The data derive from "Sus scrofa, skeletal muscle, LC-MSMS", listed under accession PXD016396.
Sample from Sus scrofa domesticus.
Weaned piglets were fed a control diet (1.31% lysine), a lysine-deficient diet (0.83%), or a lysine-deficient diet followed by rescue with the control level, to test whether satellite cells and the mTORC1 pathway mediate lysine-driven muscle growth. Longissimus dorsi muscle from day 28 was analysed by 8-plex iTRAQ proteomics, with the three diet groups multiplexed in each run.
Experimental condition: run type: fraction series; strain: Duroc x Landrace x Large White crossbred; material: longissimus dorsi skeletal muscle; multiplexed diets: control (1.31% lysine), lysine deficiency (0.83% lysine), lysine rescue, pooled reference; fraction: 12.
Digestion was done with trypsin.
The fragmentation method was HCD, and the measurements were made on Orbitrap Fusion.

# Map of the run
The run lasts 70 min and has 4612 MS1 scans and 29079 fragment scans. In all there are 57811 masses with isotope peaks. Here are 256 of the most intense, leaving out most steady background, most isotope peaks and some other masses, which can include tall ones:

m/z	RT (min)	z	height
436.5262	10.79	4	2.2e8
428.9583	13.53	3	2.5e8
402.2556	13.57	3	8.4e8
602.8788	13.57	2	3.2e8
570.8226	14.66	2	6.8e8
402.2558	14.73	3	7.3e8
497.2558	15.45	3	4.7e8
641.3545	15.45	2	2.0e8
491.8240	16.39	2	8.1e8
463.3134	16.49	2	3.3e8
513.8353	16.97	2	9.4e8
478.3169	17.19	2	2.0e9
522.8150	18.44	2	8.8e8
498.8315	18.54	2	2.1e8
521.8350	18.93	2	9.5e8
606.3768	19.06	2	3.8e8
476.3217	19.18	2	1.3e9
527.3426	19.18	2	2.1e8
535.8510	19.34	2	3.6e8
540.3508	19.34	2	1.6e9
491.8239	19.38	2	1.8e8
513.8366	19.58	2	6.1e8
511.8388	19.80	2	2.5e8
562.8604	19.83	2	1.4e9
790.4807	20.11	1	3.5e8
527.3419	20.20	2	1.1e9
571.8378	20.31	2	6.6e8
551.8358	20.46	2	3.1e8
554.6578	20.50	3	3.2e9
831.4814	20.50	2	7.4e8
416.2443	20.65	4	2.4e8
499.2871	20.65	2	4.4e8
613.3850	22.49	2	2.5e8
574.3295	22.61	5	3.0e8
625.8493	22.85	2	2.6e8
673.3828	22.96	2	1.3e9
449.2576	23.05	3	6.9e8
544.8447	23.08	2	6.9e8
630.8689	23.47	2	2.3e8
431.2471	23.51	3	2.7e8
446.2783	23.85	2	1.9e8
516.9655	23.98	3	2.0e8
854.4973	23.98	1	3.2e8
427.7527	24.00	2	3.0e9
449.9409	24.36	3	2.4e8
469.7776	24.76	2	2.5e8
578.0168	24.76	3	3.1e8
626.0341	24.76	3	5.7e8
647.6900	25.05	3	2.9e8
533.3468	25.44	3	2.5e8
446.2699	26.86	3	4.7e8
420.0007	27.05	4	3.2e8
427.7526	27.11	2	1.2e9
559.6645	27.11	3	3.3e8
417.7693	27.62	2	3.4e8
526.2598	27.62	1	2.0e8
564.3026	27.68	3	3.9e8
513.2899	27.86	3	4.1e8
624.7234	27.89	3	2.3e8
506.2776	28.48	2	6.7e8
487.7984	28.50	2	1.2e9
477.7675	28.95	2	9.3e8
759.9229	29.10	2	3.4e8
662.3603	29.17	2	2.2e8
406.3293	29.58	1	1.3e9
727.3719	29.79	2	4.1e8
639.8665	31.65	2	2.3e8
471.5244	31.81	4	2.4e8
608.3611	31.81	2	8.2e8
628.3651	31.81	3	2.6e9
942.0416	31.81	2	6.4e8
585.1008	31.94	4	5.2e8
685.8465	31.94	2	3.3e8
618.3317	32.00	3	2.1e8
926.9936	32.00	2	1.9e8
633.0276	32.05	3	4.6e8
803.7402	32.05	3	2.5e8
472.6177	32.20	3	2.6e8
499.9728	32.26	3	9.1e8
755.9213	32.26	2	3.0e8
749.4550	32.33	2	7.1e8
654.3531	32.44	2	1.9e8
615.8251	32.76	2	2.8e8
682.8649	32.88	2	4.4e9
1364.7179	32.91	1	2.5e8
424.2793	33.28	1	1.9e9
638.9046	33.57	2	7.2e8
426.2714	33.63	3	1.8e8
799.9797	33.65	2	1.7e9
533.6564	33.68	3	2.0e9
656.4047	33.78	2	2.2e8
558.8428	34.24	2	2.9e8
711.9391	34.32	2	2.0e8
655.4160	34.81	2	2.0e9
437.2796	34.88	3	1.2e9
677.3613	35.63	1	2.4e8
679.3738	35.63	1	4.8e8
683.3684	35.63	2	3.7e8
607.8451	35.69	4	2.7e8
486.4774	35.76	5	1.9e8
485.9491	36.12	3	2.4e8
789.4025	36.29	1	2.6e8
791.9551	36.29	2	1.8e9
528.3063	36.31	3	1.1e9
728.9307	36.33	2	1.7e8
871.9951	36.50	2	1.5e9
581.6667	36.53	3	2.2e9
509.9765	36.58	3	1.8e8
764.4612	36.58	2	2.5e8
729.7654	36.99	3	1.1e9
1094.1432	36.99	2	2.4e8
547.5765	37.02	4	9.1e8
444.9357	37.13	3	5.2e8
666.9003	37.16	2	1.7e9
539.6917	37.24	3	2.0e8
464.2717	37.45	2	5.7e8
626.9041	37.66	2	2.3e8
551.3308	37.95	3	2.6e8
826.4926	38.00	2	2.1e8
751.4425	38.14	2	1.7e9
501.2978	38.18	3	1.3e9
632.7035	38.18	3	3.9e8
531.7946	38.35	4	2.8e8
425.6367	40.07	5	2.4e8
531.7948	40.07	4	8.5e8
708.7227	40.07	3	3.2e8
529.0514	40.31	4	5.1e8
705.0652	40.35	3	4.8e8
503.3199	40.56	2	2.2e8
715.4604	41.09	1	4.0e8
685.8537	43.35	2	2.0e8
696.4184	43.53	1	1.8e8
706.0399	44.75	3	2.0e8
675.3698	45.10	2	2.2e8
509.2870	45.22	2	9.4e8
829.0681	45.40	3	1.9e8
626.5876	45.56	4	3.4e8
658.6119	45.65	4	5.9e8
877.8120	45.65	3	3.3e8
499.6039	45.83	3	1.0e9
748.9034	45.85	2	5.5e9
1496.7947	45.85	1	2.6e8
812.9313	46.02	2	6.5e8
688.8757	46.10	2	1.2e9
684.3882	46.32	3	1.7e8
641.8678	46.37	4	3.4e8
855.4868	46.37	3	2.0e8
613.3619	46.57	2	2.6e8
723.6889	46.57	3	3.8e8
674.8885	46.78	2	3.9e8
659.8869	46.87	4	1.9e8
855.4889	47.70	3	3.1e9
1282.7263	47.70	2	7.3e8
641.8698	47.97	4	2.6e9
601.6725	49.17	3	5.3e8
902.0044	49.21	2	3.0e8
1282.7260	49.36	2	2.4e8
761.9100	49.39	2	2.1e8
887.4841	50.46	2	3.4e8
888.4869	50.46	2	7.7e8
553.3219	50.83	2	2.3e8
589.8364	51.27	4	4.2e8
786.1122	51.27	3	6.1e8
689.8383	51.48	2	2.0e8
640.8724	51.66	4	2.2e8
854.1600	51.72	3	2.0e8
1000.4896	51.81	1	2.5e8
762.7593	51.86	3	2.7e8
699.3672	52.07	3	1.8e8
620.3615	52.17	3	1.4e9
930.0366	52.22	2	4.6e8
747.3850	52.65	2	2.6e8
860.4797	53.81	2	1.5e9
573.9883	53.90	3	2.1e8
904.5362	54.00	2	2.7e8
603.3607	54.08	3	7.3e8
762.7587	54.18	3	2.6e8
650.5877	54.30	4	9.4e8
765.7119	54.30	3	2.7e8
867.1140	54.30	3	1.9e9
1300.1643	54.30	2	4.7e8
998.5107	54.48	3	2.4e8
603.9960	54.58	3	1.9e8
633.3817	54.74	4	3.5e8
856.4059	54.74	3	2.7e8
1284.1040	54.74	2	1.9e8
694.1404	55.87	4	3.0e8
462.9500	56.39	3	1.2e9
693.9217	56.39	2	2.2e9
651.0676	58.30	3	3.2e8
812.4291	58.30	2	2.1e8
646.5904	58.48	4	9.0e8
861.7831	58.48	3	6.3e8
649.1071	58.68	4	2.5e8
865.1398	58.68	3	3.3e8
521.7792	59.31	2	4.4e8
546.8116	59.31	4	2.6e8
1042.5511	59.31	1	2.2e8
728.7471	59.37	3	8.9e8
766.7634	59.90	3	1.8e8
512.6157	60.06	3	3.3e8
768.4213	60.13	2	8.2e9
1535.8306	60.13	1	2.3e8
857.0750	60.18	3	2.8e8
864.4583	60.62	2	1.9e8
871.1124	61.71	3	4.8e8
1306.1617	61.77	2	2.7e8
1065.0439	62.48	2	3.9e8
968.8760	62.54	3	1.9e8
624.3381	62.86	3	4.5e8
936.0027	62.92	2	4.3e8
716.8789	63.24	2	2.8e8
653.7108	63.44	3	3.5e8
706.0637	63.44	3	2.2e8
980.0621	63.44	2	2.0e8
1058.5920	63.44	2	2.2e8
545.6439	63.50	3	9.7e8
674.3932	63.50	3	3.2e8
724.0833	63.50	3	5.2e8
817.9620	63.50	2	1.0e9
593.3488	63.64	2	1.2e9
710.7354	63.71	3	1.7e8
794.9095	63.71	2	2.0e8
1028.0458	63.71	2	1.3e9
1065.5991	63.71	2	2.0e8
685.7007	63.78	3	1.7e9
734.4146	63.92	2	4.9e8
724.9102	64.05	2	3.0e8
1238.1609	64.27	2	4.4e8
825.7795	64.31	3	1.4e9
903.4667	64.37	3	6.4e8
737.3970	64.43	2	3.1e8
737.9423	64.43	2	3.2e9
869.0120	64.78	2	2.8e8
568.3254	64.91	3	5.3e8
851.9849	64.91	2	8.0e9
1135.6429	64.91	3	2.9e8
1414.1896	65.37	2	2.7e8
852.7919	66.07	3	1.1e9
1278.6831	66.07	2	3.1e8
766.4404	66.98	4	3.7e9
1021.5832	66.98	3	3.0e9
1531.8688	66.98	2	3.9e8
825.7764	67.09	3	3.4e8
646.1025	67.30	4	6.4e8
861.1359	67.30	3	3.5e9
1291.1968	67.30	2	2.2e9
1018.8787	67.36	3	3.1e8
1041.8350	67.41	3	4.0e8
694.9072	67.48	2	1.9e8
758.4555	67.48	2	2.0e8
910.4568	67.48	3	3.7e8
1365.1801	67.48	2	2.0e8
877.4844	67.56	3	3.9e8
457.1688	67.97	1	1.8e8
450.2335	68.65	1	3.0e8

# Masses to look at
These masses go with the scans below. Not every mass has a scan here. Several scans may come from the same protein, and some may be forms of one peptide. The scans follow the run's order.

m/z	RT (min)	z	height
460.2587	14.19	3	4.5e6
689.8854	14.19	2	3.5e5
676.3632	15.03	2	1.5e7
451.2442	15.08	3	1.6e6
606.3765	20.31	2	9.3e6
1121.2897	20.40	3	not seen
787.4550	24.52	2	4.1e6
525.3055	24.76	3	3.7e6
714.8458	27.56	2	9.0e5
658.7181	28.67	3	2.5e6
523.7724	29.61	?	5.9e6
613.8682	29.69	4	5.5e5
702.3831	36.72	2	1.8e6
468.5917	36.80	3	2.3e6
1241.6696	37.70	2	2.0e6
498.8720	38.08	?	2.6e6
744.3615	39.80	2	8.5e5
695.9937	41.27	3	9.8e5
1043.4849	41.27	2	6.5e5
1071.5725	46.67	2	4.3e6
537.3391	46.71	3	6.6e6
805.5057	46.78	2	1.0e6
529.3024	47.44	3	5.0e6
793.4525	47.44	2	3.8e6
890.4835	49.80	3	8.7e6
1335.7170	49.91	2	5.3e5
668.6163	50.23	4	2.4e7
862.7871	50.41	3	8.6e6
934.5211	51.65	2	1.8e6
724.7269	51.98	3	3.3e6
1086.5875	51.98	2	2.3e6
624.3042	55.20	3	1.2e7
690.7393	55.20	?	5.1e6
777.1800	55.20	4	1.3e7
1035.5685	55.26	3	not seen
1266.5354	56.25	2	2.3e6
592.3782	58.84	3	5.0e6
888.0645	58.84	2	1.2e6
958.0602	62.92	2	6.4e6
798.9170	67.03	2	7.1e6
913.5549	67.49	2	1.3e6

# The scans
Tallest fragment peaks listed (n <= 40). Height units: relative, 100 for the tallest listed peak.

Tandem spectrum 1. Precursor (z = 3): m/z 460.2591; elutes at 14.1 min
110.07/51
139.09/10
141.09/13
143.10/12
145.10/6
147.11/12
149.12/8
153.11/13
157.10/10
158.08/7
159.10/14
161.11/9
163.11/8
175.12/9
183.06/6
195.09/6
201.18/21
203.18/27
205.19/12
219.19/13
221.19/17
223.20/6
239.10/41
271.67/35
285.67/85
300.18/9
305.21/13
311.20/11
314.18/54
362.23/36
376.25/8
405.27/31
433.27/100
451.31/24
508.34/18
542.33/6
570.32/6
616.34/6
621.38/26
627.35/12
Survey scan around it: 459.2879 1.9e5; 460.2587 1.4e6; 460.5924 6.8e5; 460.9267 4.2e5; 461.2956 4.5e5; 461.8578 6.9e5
Fragment ions: 451.31 = y1 +K(itraq8) | 508.34 = y2 +G | 621.38 = y3 +P(ox) | 311.20 = y3++ | 362.23 = b1 +(itraq8)-G | 433.27 = b2 +A | 570.32 = b3 +H | 285.67 = b3++ | 627.35 = b4 +G | 314.18 = b4++ | 405.27 = a2 | 542.33 = a3 | 110.07 = immonium H | 305.21 = intact tag
Leading candidate: (itraq8)-GAHGMP(ox)GK(itraq8) [0.99]
Source protein: Collagen type V alpha 2 chain (COL5A2, A0A8D0XNT6)

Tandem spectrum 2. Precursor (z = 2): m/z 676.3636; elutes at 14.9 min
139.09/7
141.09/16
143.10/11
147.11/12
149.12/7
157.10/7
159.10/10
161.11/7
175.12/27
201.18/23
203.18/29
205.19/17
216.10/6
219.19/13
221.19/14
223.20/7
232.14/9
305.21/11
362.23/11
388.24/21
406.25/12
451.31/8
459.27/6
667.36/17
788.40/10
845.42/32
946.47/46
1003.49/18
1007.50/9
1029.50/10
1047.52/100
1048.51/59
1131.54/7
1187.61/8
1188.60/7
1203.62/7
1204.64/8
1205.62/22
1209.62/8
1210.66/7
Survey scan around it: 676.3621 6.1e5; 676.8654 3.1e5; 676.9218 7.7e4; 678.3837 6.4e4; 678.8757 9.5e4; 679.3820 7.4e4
Fragment ions: 175.12 = y1 +R | 232.14 = y2 +G | 459.27 = y4 +NI | 788.40 = y8 | 845.42 = y9 +G | 946.47 = y10 +T | 406.25 = b1 +(itraq8)-T | 1007.50 = b8 | 667.36 = precursor-H2O++ | 216.10 = TGG internal
Leading candidate: (itraq8)-TTGGGNTNIGR [0.99]
Source protein: Collagen type V alpha 2 chain (COL5A2, A0A8D0XNT6)

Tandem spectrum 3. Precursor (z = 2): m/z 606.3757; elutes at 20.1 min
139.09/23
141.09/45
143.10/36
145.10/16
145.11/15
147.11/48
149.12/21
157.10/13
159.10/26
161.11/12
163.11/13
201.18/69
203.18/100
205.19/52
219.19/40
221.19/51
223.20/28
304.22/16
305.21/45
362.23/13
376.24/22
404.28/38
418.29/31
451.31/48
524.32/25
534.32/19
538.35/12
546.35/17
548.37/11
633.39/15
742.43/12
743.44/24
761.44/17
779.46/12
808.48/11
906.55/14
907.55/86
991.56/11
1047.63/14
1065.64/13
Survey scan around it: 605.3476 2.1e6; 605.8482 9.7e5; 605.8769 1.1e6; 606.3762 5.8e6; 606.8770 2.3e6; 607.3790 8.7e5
Fragment ions: 451.31 = y1 +K(itraq8) | 538.35 = y2 +S | 418.29 = b1 +(itraq8)-I | 546.35 = b3 +GA | 761.44 = b6 +GAS | 743.44 = b6-H2O
Leading candidate: (itraq8)-IGAGASK(itraq8) [0.85]; or none of these [0.15]
Source protein: Rho GTPase-activating protein 17 (ARHGAP17, A0A8D1FJK6)

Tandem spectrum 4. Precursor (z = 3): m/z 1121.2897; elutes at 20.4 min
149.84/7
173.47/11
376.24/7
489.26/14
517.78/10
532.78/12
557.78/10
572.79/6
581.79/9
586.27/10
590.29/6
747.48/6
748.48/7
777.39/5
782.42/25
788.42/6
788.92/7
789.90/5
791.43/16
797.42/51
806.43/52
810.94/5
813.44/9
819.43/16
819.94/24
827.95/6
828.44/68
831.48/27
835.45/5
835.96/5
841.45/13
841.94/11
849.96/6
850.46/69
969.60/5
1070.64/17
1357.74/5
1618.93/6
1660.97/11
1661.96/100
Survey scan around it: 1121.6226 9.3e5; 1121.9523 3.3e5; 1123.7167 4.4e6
Fragment ions: none made
Leading candidate: no reliable match

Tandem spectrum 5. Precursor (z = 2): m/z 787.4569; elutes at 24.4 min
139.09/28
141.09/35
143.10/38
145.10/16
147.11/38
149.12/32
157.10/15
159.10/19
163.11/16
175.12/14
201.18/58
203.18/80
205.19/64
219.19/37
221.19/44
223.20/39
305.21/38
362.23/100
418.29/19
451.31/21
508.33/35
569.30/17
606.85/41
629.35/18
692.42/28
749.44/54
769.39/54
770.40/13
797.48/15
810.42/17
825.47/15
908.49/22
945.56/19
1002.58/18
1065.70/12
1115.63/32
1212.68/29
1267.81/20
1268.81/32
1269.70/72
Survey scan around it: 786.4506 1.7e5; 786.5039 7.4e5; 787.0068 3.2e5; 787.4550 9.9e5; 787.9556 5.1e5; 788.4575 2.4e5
Fragment ions: 451.31 = y1 +K(itraq8) | 508.33 = y2 +G | 692.42 = y4 +PS | 749.44 = y5 +G | 945.56 = y7 +PV | 1002.58 = y8 +G | 1115.63 = y9 +P(ox) | 1212.68 = y10 +P | 606.85 = y10++ | 362.23 = b1 +(itraq8)-G | 629.35 = b4 +PP(ox)G | 825.47 = b6 +PV | 797.48 = a6
Leading candidate: (itraq8)-GPP(ox)GPVGPSGK(itraq8) [0.90]
Source protein: Collagen type V alpha 2 chain (COL5A2, A0A8D0XNT6)

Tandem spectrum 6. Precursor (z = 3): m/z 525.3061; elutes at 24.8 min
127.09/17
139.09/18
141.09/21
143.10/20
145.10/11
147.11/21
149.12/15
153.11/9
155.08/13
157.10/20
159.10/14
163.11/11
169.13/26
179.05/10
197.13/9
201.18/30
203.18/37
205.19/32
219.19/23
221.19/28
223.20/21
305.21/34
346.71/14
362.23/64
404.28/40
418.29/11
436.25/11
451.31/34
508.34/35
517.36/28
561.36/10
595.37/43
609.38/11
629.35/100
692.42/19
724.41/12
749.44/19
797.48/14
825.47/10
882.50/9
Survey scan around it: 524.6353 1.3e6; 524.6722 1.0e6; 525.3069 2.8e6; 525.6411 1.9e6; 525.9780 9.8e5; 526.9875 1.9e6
Same neutral mass as scan 5, at another charge and at about the same time. Shared peaks include scan 5's b1, b4, b6, y1, y2, y4 and y5.
Fragment ions: 451.31 = y1 +K(itraq8) | 508.34 = y2 +G | 595.37 = y3 +S | 692.42 = y4 +P | 346.71 = y4++ | 749.44 = y5 +G | 362.23 = b1 +(itraq8)-G | 629.35 = b4 +PP(ox)G | 825.47 = b6 +PV | 882.50 = b7 +G | 797.48 = a6
Leading candidate: (itraq8)-GPP(ox)GPVGPSGK(itraq8) [0.70]; or none of these [0.30]
Source protein: Collagen type V alpha 2 chain (COL5A2, A0A8D0XNT6), if the peptide is right

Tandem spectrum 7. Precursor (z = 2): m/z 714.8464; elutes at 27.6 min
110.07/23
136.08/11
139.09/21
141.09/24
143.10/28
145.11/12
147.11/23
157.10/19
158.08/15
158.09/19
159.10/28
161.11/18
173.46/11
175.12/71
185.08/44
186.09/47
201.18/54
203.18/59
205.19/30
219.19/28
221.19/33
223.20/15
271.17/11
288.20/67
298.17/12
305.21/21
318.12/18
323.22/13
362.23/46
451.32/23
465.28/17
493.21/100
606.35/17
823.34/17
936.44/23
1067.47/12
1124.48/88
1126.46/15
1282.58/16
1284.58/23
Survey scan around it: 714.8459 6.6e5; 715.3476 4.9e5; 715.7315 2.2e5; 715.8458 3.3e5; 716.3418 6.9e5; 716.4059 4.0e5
Fragment ions: 175.12 = y1 +R | 493.21 = y4 +GTC(cam) | 823.34 = y7 +SQD | 1067.47 = y9 +ML | 362.23 = b1 +(itraq8)-G | 606.35 = b3 +ML | 158.09 = y1-NH3 | 318.12 = y2-NH3 | 465.28 = a2
Leading candidate: (itraq8)-GMLSQDGTC(cam)R [0.55]; or none of these [0.45]
Source protein: Fatty acid synthase (A0A4X1U8L3), if the peptide is right

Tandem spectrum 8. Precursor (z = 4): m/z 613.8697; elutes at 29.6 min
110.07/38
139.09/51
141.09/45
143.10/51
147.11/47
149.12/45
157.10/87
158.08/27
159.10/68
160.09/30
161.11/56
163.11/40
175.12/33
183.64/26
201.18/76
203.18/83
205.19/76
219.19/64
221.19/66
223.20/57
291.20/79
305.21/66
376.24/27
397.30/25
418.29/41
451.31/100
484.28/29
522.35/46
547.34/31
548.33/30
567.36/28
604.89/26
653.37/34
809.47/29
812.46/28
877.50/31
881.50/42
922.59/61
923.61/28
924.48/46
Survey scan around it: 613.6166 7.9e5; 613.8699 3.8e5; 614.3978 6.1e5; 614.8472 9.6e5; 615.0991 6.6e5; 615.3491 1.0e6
Fragment ions: none made
Leading candidate: not identified

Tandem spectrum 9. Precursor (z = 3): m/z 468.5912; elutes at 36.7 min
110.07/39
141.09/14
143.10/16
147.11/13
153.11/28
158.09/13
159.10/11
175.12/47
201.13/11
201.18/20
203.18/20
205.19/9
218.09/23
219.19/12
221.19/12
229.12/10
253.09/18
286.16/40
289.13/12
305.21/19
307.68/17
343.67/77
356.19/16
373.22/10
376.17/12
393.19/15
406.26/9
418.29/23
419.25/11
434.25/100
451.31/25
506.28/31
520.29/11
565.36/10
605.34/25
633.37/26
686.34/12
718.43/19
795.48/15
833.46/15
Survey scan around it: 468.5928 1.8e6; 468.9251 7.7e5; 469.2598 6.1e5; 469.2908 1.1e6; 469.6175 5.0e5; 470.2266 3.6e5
Fragment ions: 175.12 = y1 +R | 393.19 = y3 +SM | 506.28 = y4 +L | 605.34 = y5 +V | 718.43 = y6 +L | 833.46 = y7 +D | 434.25 = b1 +(itraq8)-E | 286.16 = b2++ +H | 686.34 = b3 +D | 343.67 = b3++ | 158.09 = y1-NH3 | 289.13 = y2-NH3 | 376.17 = y3-NH3 | 406.26 = a1 | 201.13 = LS internal | 229.12 = DL internal | 253.09 = HD internal | 110.07 = immonium H
Leading candidate: (itraq8)-EHDLVLSMR [0.99]
Source protein: Fatty acid synthase (A0A4X1U8L3)

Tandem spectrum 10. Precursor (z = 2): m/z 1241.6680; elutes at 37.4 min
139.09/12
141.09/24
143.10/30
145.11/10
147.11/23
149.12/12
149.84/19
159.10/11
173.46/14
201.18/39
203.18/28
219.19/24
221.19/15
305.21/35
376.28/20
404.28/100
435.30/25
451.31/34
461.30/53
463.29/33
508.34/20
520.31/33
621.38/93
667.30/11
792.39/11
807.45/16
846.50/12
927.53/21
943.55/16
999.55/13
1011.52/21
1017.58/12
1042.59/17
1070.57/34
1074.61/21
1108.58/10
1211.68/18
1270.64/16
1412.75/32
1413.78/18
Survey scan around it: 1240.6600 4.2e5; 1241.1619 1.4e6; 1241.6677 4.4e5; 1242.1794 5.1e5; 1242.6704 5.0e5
Fragment ions: 451.31 = y1 +K(itraq8) | 508.34 = y2 +G | 621.38 = y3 +P(ox) | 807.45 = y5 +GE | 1017.58 = y7 +PL | 1074.61 = y8 +G | 1412.75 = y12 | 1011.52 = y19++ | 404.28 = b1 +(itraq8)-V | 461.30 = b2 +G | 999.55 = b8 | 1070.57 = b9 +A | 376.28 = a1
Leading candidate: (itraq8)-VGP(ox)P(ox)GPTGAP(ox)GPAGPLGEP(ox)GK(itraq8) [0.35]; or (itraq8)-VGPP(ox)GP(ox)TGAP(ox)GPAGPLGEP(ox)GK(itraq8) [0.35]; or none of these [0.30]
The doubt is over which residue is modified.
Source protein: Collagen type V alpha 2 chain (COL5A2, A0A8D0XNT6), if the peptide is right

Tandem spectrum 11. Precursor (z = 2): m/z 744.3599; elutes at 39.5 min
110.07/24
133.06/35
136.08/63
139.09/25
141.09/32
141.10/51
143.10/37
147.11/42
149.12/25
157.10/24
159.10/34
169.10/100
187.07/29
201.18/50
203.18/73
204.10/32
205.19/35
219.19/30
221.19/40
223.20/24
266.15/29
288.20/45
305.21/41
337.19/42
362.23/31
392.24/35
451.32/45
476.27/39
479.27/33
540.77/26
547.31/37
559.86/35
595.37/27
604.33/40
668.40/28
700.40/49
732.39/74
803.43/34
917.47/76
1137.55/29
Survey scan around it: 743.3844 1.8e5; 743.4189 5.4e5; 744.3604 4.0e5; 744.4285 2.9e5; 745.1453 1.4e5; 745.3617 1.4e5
Fragment ions: 133.06 = y1 +N | 204.10 = y2 +A | 362.23 = b1 +(itraq8)-G | 476.27 = b2 +N | 547.31 = b3 +A | 604.33 = b4 +G | 732.39 = b5 +Q | 803.43 = b6 +A | 917.47 = b7 +N | 1137.55 = b9 +YG | 187.07 = y2-NH3 | 136.08 = immonium Y
Leading candidate: (itraq8)-GNAGQANYGFAN [0.99]
Source protein: Fatty acid synthase (A0A4X1U8L3)

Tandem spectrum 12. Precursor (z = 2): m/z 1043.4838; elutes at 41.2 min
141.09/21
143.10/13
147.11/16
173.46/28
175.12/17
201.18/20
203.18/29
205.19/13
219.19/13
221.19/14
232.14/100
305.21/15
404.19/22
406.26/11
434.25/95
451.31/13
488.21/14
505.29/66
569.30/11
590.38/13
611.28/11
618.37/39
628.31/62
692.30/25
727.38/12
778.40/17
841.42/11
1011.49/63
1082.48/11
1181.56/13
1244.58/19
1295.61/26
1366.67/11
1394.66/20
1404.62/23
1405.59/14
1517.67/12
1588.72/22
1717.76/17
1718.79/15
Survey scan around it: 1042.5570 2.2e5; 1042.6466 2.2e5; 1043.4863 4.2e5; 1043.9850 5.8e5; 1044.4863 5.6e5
Fragment ions: 175.12 = y1 +R | 232.14 = y2 +G | 692.30 = y6 | 434.25 = b1 +(itraq8)-E | 505.29 = b2 +A | 618.37 = b3 +L | 778.40 = b4 +C(cam) | 1082.48 = b7 +GC(cam)S | 1181.56 = b8 +V | 1295.61 = b9 +N | 1394.66 = b10 +V | 1517.67 = y14-CH4SO | 1588.72 = y15-CH4SO | 406.26 = a1 | 590.38 = a3 | 1366.67 = a10 | 1011.49 = precursor-CH4SO++ | 305.21 = intact tag
Leading candidate: (itraq8)-EALC(cam)GC(cam)SVNVPTM(ox)DGR [0.99]
Source protein: DnaJ heat shock protein family (Hsp40) member B4 (DNAJB4, A0A8D0MM43)

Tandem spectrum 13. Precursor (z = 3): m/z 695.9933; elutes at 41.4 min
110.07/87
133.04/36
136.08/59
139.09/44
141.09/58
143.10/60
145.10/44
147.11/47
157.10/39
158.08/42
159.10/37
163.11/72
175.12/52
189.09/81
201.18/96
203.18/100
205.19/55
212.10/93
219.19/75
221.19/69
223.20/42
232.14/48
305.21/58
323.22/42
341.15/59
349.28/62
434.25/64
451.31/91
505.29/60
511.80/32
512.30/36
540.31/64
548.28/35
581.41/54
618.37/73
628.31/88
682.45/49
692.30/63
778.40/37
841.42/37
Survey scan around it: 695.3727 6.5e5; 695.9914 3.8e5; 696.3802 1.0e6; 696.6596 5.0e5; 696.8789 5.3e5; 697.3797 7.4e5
Same neutral mass as scan 12, in a different charge state and at about the same time. The peaks in common include scan 12's b1, b2, b3, b4, y1, y2 and y6.
Fragment ions: 175.12 = y1 +R | 232.14 = y2 +G | 692.30 = y6 | 434.25 = b1 +(itraq8)-E | 505.29 = b2 +A | 618.37 = b3 +L | 778.40 = b4 +C(cam) | 628.31 = y6-CH4SO | 133.04 = immonium C(cam)
Leading candidate: (itraq8)-EALC(cam)GC(cam)SVNVPTM(ox)DGR [0.90]
Source protein: DnaJ heat shock protein family (Hsp40) member B4 (DNAJB4, A0A8D0MM43)

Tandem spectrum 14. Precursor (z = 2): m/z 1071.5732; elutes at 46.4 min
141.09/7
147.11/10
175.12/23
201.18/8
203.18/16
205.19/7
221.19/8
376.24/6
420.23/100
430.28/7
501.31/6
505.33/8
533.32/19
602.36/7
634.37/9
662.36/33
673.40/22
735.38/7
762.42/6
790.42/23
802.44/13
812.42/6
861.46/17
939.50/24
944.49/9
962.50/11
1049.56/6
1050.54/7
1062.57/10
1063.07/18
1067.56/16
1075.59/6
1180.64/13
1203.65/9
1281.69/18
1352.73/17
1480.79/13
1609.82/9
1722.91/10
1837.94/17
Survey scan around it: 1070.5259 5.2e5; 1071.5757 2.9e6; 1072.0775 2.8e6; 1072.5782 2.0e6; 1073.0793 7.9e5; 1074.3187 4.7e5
Fragment ions: 1062.57 = y7 | 1609.82 = y12 | 1722.91 = y13 +L | 420.23 = b1 +(itraq8)-N(deam) | 533.32 = b2 +L | 662.36 = b3-H2O | 505.33 = a2 | 1063.07 = precursor-NH3++
Leading candidate: (itraq8)-N(deam)LM(ox)ESLAQGAEEPK(itraq8) [0.40]; or (itraq8)-DLYSENYK(itraq8)TLMR as its M+1 isotope [0.10]; or none of these [0.50]
Source protein: mitogen-activated protein kinase kinase kinase (MAP3K5, A0A0B8RZE0), if the peptide is right

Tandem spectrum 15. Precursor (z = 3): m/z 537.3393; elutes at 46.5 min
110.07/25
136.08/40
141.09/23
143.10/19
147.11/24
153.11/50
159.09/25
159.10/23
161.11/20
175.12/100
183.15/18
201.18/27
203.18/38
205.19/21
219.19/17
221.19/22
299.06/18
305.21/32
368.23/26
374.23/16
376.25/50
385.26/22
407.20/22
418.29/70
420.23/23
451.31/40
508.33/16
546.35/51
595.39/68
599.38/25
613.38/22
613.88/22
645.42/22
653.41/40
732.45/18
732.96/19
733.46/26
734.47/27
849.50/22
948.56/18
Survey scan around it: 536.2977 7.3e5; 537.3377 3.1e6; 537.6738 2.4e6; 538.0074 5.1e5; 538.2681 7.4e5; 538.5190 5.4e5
Fragment ions: 175.12 = y1 +R | 385.26 = y3 +PI | 595.39 = y5 +PL | 376.25 = y6++ +R | 418.29 = b1 +(itraq8)-L | 546.35 = b2 +Q | 645.42 = b3 +V | 613.38 = b8++ | 368.23 = y3-NH3 | 734.47 = y6-NH3 | 849.50 = y7-NH3 | 948.56 = y8-NH3 | 653.41 = b9-NH3++ | 613.88 = b8++ isotope
Leading candidate: (itraq8)-LQVVDRPLPIR [0.99]
Source protein: Fatty acid synthase (A0A4X1U8L3)

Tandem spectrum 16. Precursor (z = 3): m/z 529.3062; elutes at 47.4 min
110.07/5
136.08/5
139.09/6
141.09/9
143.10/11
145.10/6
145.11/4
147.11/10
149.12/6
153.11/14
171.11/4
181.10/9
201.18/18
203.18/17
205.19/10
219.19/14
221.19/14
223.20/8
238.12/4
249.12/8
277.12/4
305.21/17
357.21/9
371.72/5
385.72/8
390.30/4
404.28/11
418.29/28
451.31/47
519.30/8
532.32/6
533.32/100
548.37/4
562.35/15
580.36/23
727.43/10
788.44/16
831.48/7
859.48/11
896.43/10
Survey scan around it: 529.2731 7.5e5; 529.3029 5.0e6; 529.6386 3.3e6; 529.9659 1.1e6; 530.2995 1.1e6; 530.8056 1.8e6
Fragment ions: 451.31 = y1 +K(itraq8) | 580.36 = y2 +E | 727.43 = y3 +F | 418.29 = b1 +(itraq8)-L | 533.32 = b2 +D | 788.44 = b5 +PTG | 859.48 = b6 +A | 562.35 = y2-H2O | 390.30 = a1 | 831.48 = a6 | 249.12 = FE-CO internal | 277.12 = FE internal
Leading candidate: (itraq8)-LDPTGAFEK(itraq8) [0.99]
Source protein: 2,4-dienoyl-CoA reductase [(3E)-enoyl-CoA-producing], mitochondrial (DECR1, A0A4X1UDE2)

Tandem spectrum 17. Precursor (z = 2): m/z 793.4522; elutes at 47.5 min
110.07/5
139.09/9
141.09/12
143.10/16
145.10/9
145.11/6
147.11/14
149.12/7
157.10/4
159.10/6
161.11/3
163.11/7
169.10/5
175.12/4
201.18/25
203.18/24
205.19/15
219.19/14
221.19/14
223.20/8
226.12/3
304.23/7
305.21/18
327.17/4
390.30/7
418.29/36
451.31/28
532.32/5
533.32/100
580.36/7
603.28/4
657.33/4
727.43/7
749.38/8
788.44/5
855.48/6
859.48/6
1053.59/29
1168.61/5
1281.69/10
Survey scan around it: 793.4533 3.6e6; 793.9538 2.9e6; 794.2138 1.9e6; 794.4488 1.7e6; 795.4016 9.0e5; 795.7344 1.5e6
Same neutral mass as scan 16, at another charge and at about the same time. Shared peaks include that scan's b1, b2, b5, b6, y1, y2 and y3.
Fragment ions: 451.31 = y1 +K(itraq8) | 580.36 = y2 +E | 727.43 = y3 +F | 855.48 = y5 +GA | 1053.59 = y7 +PT | 1168.61 = y8 +D | 418.29 = b1 +(itraq8)-L | 533.32 = b2 +D | 788.44 = b5 +PTG | 859.48 = b6 +A | 390.30 = a1 | 327.17 = PTGA internal | 603.28 = PTGAFE internal
Leading candidate: (itraq8)-LDPTGAFEK(itraq8) [0.99]
Source protein: 2,4-dienoyl-CoA reductase [(3E)-enoyl-CoA-producing], mitochondrial (DECR1, A0A4X1UDE2)

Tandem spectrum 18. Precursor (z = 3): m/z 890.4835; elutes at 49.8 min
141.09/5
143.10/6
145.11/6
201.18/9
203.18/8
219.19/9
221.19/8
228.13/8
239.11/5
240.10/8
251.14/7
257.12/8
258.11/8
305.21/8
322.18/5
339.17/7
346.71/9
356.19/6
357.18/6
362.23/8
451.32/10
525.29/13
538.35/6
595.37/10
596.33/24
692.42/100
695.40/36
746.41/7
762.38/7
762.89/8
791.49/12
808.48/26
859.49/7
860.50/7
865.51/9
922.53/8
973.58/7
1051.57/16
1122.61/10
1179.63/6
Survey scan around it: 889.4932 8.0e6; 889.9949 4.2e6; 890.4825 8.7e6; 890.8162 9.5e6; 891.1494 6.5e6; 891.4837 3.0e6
Fragment ions: 451.32 = y1 +K(itraq8) | 538.35 = y2 +S | 595.37 = y3 +G | 692.42 = y4 +P | 346.71 = y4++ | 791.49 = y5 +V | 362.23 = b1 +(itraq8)-G | 525.29 = b2 +Y | 596.33 = b3 +A | 695.40 = b4 +V | 808.48 = b5 +L | 865.51 = b6 +G | 922.53 = b7 +G | 1051.57 = b8 +E | 1122.61 = b9 +A | 1179.63 = b10 +G | 228.13 = VQ internal | 240.10 = QE-H2O internal | 257.12 = QQ internal | 258.11 = QE internal | 339.17 = QEV-H2O internal | 356.19 = VQQ internal | 357.18 = QEV internal | 305.21 = intact tag
Leading candidate: (itraq8)-GYAVLGGEAGSQEVQQVPGSK(itraq8) [0.99]
Source protein: Fatty acid synthase (A0A4X1U8L3)

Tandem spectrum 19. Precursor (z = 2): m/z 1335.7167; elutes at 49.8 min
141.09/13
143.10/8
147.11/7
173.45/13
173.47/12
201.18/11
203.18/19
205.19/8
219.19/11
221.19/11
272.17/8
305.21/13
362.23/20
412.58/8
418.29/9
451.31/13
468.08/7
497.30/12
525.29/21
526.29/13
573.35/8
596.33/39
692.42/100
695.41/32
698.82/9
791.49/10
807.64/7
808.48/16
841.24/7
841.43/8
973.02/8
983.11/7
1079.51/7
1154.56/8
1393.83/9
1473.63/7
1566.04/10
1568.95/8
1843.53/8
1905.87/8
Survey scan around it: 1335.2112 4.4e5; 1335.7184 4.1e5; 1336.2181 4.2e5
Fragment ions: 451.31 = y1 +K(itraq8) | 692.42 = y4 +PGS | 791.49 = y5 +V | 362.23 = b1 +(itraq8)-G | 525.29 = b2 +Y | 596.33 = b3 +A | 695.41 = b4 +V | 808.48 = b5 +L | 497.30 = a2
Leading candidate: (itraq8)-GYAVLGGEAGSQEVQQVPGSK(itraq8) as its M+1 isotope [0.85]; or none of these [0.15]
Source protein: Fatty acid synthase (A0A4X1U8L3)

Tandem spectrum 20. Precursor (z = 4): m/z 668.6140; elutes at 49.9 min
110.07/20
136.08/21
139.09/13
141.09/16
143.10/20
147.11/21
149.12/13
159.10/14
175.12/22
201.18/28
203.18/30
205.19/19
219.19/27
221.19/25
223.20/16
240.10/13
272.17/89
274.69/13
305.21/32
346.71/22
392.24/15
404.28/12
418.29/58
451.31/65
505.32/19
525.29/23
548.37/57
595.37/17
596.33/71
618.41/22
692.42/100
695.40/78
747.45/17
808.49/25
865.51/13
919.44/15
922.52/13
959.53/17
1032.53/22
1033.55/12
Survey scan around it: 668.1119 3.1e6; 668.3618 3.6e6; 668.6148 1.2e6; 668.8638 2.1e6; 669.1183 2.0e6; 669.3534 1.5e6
Fragment ions: 451.31 = y1 +K(itraq8) | 595.37 = y3 +GS | 692.42 = y4 +P | 346.71 = y4++ | 525.29 = b2 +(itraq8)-GY | 596.33 = b3 +A | 695.40 = b4 +V | 808.49 = b5 +L | 865.51 = b6 +G | 922.52 = b7 +G | 1033.55 = b8-H2O | 136.08 = immonium Y
Leading candidate: (itraq8)-GYAVLGGEAGSQEVQQVPGSK(itraq8) as its M+2 isotope [0.85]; or none of these [0.15]
Source protein: Fatty acid synthase (A0A4X1U8L3)

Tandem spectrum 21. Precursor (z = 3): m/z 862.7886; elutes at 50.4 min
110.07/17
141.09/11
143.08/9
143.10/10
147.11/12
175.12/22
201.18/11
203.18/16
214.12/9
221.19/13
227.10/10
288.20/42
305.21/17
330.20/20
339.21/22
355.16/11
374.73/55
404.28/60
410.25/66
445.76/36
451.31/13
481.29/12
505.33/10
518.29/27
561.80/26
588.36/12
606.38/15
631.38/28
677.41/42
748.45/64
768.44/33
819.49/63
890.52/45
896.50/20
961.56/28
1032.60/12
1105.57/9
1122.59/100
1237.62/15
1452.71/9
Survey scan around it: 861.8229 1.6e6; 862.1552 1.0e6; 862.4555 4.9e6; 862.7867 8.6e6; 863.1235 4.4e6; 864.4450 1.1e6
Fragment ions: 175.12 = y1 +R | 288.20 = y2 +L | 518.29 = y4 +TE | 631.38 = y5 +L | 768.44 = y6 +H | 896.50 = y7 +Q | 1122.59 = y9 +PE | 561.80 = y9++ | 1237.62 = y10 +D | 1452.71 = y12 +SQ | 404.28 = b1 +(itraq8)-V | 505.33 = b2 +T | 606.38 = b3 +T | 677.41 = b4 +A | 748.45 = b5 +A | 819.49 = b6 +A | 890.52 = b7 +A | 961.56 = b8 +A | 1032.60 = b9 +A | 1105.57 = y9-NH3 | 588.36 = b3-H2O | 143.08 = AA internal | 214.12 = AAA internal | 227.10 = PE internal | 355.16 = PEQ internal | 110.07 = immonium H
Leading candidate: (itraq8)-VTTAAAAAATSQDPEQHLTELR as its M+1 isotope [0.99]
Source protein: COP9 signalosome subunit 7A (COPS7A, A0A5G2QKU4)

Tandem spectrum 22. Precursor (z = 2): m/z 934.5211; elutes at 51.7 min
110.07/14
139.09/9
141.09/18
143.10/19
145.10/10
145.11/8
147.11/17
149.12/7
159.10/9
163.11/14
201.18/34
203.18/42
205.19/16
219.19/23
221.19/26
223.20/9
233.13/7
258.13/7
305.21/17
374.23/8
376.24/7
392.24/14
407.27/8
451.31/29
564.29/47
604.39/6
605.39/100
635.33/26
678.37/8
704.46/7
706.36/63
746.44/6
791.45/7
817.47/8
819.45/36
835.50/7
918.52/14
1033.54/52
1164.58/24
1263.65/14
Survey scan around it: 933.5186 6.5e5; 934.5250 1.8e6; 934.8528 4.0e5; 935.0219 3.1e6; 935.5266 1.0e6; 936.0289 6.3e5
Fragment ions: 451.31 = y1 +K(itraq8) | 605.39 = y3 +PG | 704.46 = y4 +V | 835.50 = y5 +M | 392.24 = b1 +(itraq8)-S | 564.29 = b3 +GD | 635.33 = b4 +A | 706.36 = b5 +A | 819.45 = b6 +I | 918.52 = b7 +V | 1033.54 = b8 +D | 1164.58 = b9 +M | 1263.65 = b10 +V | 678.37 = a5 | 791.45 = a6
Leading candidate: (itraq8)-SGDAAIVDMVPGK(itraq8) [0.99]
Source protein: Elongation factor 1-alpha (A0A8D1JXV4)

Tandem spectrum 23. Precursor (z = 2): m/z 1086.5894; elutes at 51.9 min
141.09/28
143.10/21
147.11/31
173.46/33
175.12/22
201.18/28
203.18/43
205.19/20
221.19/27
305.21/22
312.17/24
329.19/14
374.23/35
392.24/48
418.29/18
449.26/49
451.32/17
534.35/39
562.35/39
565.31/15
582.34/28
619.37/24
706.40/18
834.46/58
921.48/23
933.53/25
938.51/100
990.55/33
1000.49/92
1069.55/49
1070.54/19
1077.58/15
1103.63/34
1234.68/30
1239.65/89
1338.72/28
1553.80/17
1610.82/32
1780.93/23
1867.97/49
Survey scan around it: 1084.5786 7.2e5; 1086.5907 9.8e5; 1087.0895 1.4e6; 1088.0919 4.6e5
Fragment ions: 175.12 = y1 +R | 329.19 = y3 +GP | 582.34 = y6 +GPV | 938.51 = y10 | 1069.55 = y11 +M | 1239.65 = y13 +GL | 1338.72 = y14 +V | 1553.80 = y16 +SQ | 1610.82 = y17 +G | 1780.93 = y19 +GL | 392.24 = b1 +(itraq8)-S | 449.26 = b2 +G | 562.35 = b3 +L | 619.37 = b4 +G | 706.40 = b5 +S | 834.46 = b6 +Q | 933.53 = b7 +V | 990.55 = b8 +G | 1103.63 = b9 +L | 1234.68 = b10 +M | 312.17 = y3-NH3 | 565.31 = y6-NH3 | 921.48 = y10-NH3 | 534.35 = a3 | 1077.58 = precursor-H2O++
Leading candidate: (itraq8)-SGLGSQVGLMP(ox)GSVGPVGPR [0.99]
Source protein: Collagen type V alpha 2 chain (COL5A2, A0A8D0XNT6)

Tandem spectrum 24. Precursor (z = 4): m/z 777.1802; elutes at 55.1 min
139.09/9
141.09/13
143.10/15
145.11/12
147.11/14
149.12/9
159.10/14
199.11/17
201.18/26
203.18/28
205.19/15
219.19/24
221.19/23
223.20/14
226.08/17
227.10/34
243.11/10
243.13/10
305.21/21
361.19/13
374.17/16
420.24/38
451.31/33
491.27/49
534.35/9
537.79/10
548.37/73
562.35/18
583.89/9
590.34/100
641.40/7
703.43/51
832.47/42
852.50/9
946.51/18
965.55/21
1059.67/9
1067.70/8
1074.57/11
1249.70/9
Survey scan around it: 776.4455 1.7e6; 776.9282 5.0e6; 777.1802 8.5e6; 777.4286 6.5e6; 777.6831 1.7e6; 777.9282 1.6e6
Fragment ions: 451.31 = y1 +K(itraq8) | 548.37 = y2 +P | 1067.70 = y4 +SK(itraq8) | 534.35 = y4++ | 583.89 = y5++ +V | 641.40 = y6++ +D | 852.50 = y9++ +FFQ | 965.55 = y11++ +PE | 420.24 = b1 +(itraq8)-D | 491.27 = b2 +A | 590.34 = b3 +V | 703.43 = b4 +L | 832.47 = b5 +E | 946.51 = b6 +N | 1074.57 = b7 +Q | 562.35 = a3 | 199.11 = TP internal | 227.10 = PE internal | 243.11 = NQ internal | 243.13 = LE internal | 374.17 = PEF internal
Leading candidate: (itraq8)-DAVLENQTPEFFQDVSK(itraq8)PK(itraq8) as its M+1 isotope [0.99]
Source protein: Fatty acid synthase (A0A4X1U8L3)

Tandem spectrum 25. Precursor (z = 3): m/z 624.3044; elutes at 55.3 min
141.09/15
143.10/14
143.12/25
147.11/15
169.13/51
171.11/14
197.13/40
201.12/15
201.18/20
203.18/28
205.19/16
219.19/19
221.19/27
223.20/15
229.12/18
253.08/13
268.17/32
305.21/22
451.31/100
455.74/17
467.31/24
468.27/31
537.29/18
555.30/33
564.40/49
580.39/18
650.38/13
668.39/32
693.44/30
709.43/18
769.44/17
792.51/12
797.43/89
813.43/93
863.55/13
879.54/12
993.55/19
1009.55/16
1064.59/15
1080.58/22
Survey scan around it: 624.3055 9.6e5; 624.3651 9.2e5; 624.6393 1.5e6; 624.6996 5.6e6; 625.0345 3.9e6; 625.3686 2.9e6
Fragment ions: none made
Leading candidate: none found

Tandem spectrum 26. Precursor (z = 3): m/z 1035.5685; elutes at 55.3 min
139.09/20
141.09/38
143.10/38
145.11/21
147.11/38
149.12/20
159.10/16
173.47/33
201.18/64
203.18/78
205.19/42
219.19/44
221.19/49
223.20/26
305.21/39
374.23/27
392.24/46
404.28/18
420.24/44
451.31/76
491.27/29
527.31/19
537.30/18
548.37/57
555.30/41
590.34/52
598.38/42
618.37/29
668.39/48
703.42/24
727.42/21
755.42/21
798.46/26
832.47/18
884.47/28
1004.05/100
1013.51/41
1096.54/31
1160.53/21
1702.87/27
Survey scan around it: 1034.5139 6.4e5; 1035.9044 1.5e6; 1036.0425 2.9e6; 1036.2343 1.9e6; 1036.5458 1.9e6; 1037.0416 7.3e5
Fragment ions: 451.31 = y1 +K(itraq8) | 548.37 = y2 +P | 420.24 = b1 +(itraq8)-D | 491.27 = b2 +A | 590.34 = b3 +V | 703.42 = b4 +L | 832.47 = b5 +E | 392.24 = a1
Leading candidate: (itraq8)-DAVLENQTPEFFQDVSK(itraq8)PK(itraq8) [0.90]
Source protein: Fatty acid synthase (A0A4X1U8L3)

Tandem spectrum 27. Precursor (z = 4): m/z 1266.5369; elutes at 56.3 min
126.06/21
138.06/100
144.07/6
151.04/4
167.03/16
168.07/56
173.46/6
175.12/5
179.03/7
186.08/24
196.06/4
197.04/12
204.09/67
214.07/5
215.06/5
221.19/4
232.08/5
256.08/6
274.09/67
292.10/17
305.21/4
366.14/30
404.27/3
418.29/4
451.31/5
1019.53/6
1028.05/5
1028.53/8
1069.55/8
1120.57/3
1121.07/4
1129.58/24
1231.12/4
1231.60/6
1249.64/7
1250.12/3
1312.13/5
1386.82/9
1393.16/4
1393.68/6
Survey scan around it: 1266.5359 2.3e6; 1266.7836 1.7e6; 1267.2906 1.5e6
Fragment ions: none made
Leading candidate: none found

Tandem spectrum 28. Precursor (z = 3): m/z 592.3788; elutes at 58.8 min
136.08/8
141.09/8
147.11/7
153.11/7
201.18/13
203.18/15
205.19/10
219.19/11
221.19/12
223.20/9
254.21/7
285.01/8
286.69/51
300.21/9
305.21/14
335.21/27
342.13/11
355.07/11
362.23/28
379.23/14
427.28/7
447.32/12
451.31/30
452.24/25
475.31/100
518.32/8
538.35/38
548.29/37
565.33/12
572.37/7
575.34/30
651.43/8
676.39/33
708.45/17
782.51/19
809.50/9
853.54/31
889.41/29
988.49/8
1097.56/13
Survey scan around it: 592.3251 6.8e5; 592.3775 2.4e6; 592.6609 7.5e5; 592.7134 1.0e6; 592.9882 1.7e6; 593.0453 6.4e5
Fragment ions: 451.31 = y1 +K(itraq8) | 538.35 = y2 +S | 651.43 = y3 +L | 708.45 = y4 +G | 809.50 = y5 +T | 362.23 = b1 +(itraq8)-G | 475.31 = b2 +L | 572.37 = b3 +P | 782.51 = b5 +PI | 853.54 = b6 +A | 447.32 = a2 | 379.23 = PPIA internal
Leading candidate: (itraq8)-GLPPIALTGLSK(itraq8) [0.99]
Source protein: Fatty acid synthase (A0A4X1U8L3)

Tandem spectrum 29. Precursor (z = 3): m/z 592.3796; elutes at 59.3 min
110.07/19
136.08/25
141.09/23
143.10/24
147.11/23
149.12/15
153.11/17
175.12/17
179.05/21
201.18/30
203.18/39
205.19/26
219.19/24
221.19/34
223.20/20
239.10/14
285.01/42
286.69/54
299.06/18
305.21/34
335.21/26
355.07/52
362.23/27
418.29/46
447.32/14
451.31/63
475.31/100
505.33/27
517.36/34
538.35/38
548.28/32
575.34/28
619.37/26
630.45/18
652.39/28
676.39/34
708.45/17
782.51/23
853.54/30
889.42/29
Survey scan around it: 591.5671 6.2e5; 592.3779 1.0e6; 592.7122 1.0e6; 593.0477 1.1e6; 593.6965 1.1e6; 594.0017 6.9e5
The same precursor as scan 28. The peaks in common include that scan's b1, b2, b5, b6, y1, y2 and y4.
Fragment ions: 451.31 = y1 +K(itraq8) | 538.35 = y2 +S | 708.45 = y4 +GL | 362.23 = b1 +(itraq8)-G | 475.31 = b2 +L | 782.51 = b5 +PPI | 853.54 = b6 +A | 447.32 = a2
Leading candidate: (itraq8)-GLPPIALTGLSK(itraq8) [0.99]
Source protein: Fatty acid synthase (A0A4X1U8L3)

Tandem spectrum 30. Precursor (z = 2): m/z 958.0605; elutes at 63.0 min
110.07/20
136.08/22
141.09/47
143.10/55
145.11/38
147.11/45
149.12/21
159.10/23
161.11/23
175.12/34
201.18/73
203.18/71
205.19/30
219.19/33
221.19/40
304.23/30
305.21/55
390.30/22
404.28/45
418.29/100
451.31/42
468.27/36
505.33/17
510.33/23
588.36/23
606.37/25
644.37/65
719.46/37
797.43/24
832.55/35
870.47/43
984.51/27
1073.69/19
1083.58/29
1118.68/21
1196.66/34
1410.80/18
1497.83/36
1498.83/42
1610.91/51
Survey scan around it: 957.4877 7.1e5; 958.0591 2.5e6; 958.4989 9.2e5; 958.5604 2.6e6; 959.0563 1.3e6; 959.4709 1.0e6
Fragment ions: 175.12 = y1 +R | 644.37 = y6 | 870.47 = y8 +PE | 984.51 = y9 +N | 1083.58 = y10 +V | 1196.66 = y11 +L | 1410.80 = y13 +TL | 1497.83 = y14 +S | 418.29 = b1 +(itraq8)-L | 505.33 = b2 +S | 606.37 = b3 +T | 719.46 = b4 +L | 832.55 = b5 +L | 588.36 = b3-H2O | 390.30 = a1 | 1498.83 = y14 isotope
Leading candidate: (itraq8)-LSTLLVNPEGPTLTR [0.99]
Source protein: Fatty acid synthase (A0A4X1U8L3)

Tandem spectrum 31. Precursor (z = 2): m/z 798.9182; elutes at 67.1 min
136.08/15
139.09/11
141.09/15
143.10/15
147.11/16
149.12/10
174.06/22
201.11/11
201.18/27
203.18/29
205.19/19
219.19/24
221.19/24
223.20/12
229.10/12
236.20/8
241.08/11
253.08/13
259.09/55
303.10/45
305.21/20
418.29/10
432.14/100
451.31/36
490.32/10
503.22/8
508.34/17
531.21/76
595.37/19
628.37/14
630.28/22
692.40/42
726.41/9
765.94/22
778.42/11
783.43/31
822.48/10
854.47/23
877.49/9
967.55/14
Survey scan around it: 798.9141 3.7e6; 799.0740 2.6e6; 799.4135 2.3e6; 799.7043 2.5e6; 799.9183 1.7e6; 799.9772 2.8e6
Fragment ions: 451.31 = y1 +K(itraq8) | 508.34 = y2 +G | 595.37 = y3 +S | 726.41 = y4 +M | 783.43 = y5 +G | 854.47 = y6 +A | 967.55 = y7 +I | 174.06 = b1 +(ac)-M | 303.10 = b2 +E | 432.14 = b3 +E | 531.21 = b4 +V | 630.28 = b5 +V | 503.22 = a4 | 241.08 = EE-H2O internal | 259.09 = EE internal
Leading candidate: (ac)-MEEVVIAGMSGK(itraq8) [0.99]
Source protein: Fatty acid synthase (A0A4X1U8L3)

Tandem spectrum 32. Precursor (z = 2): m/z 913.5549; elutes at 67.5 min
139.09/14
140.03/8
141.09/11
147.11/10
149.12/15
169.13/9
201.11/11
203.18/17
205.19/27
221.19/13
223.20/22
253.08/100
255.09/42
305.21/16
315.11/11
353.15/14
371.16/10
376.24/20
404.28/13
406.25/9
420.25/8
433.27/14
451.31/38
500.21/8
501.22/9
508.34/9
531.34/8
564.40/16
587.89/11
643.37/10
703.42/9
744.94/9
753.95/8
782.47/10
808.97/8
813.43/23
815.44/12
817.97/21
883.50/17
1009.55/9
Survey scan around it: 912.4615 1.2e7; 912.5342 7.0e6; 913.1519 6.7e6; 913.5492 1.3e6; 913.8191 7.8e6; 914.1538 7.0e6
Fragment ions: 883.50 = y8 | 404.28 = b1 +(itraq8)-V
Leading candidate: (itraq8)-VLEALIPLQGLEAR [0.60]; or none of these [0.40]
Source protein: Fatty acid synthase (A0A4X1U8L3), if the peptide is right

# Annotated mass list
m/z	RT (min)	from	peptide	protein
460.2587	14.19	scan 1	(itraq8)-GAHGMP(ox)GK(itraq8)	COL5A2
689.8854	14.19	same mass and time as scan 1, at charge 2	(itraq8)-GAHGMP(ox)GK(itraq8)	COL5A2
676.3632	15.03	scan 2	(itraq8)-TTGGGNTNIGR	COL5A2
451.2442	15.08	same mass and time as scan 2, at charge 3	(itraq8)-TTGGGNTNIGR	COL5A2
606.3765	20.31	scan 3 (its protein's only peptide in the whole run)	(itraq8)-IGAGASK(itraq8)	ARHGAP17 (rests on one peptide)
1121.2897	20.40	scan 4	unknown	-
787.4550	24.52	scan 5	(itraq8)-GPP(ox)GPVGPSGK(itraq8)	COL5A2
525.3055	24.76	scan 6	(itraq8)-GPP(ox)GPVGPSGK(itraq8) (uncertain)	COL5A2, if the peptide is right
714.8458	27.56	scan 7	(itraq8)-GMLSQDGTC(cam)R (uncertain)	Fatty acid synthase (A0A4X1U8L3), if the peptide is right
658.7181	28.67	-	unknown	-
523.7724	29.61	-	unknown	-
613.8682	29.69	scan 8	unknown	-
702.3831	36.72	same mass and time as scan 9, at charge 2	(itraq8)-EHDLVLSMR	Fatty acid synthase (A0A4X1U8L3)
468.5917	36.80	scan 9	(itraq8)-EHDLVLSMR	Fatty acid synthase (A0A4X1U8L3)
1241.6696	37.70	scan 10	(itraq8)-VGP(ox)P(ox)GPTGAP(ox)GPAGPLGEP(ox)GK(itraq8) (only a guess)	COL5A2, if the peptide is right
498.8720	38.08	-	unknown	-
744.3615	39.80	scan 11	(itraq8)-GNAGQANYGFAN	Fatty acid synthase (A0A4X1U8L3)
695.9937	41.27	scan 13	(itraq8)-EALC(cam)GC(cam)SVNVPTM(ox)DGR	DNAJB4
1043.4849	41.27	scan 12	(itraq8)-EALC(cam)GC(cam)SVNVPTM(ox)DGR	DNAJB4
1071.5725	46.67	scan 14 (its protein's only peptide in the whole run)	(itraq8)-N(deam)LM(ox)ESLAQGAEEPK(itraq8) (only a guess)	MAP3K5, if the peptide is right (rests on one peptide)
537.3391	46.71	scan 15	(itraq8)-LQVVDRPLPIR	Fatty acid synthase (A0A4X1U8L3)
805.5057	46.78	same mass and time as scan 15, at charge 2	(itraq8)-LQVVDRPLPIR	Fatty acid synthase (A0A4X1U8L3)
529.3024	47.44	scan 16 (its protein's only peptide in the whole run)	(itraq8)-LDPTGAFEK(itraq8)	DECR1 (rests on one peptide)
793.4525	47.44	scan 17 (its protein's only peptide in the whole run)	(itraq8)-LDPTGAFEK(itraq8)	DECR1 (rests on one peptide)
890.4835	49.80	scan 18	(itraq8)-GYAVLGGEAGSQEVQQVPGSK(itraq8)	Fatty acid synthase (A0A4X1U8L3)
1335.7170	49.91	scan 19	(itraq8)-GYAVLGGEAGSQEVQQVPGSK(itraq8) as its M+1 isotope	Fatty acid synthase (A0A4X1U8L3)
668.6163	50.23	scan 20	(itraq8)-GYAVLGGEAGSQEVQQVPGSK(itraq8) as its M+2 isotope	Fatty acid synthase (A0A4X1U8L3)
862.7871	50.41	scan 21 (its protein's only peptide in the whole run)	(itraq8)-VTTAAAAAATSQDPEQHLTELR as its M+1 isotope	COPS7A (rests on one peptide)
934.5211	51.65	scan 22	(itraq8)-SGDAAIVDMVPGK(itraq8)	Elongation factor 1-alpha (A0A8D1JXV4)
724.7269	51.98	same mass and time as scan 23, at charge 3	(itraq8)-SGLGSQVGLMP(ox)GSVGPVGPR	COL5A2
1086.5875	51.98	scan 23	(itraq8)-SGLGSQVGLMP(ox)GSVGPVGPR	COL5A2
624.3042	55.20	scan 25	unknown	-
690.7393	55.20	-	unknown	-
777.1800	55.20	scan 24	(itraq8)-DAVLENQTPEFFQDVSK(itraq8)PK(itraq8) as its M+1 isotope	Fatty acid synthase (A0A4X1U8L3)
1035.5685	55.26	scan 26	(itraq8)-DAVLENQTPEFFQDVSK(itraq8)PK(itraq8)	Fatty acid synthase (A0A4X1U8L3)
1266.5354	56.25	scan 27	unknown	-
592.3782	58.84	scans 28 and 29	(itraq8)-GLPPIALTGLSK(itraq8)	Fatty acid synthase (A0A4X1U8L3)
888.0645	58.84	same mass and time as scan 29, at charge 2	(itraq8)-GLPPIALTGLSK(itraq8)	Fatty acid synthase (A0A4X1U8L3)
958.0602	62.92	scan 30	(itraq8)-LSTLLVNPEGPTLTR	Fatty acid synthase (A0A4X1U8L3)
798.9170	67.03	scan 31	(ac)-MEEVVIAGMSGK(itraq8)	Fatty acid synthase (A0A4X1U8L3)
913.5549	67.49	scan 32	(itraq8)-VLEALIPLQGLEAR (uncertain)	Fatty acid synthase (A0A4X1U8L3), if the peptide is right

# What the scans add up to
- Scans 1, 2, 5 and 23: 4 peptides of Collagen type V alpha 2 chain (COL5A2, A0A8D0XNT6). These scans cover residues 99-109, 202-221, 357-364 and 1176-1186 of its 1499 residues. Scans 6 and 10 may belong here too.
- Scans 9, 11, 15, 18, 19, 20, 24, 26, 28, 29, 30 and 31: 8 peptides of Fatty acid synthase (A0A4X1U8L3). These scans cover residues 1-12, 374-384, 469-489, 1895-1906, 2005-2023, 2055-2066, 2198-2206 and 2248-2262 of its 2540 residues. Scans 7 and 32 may belong here too.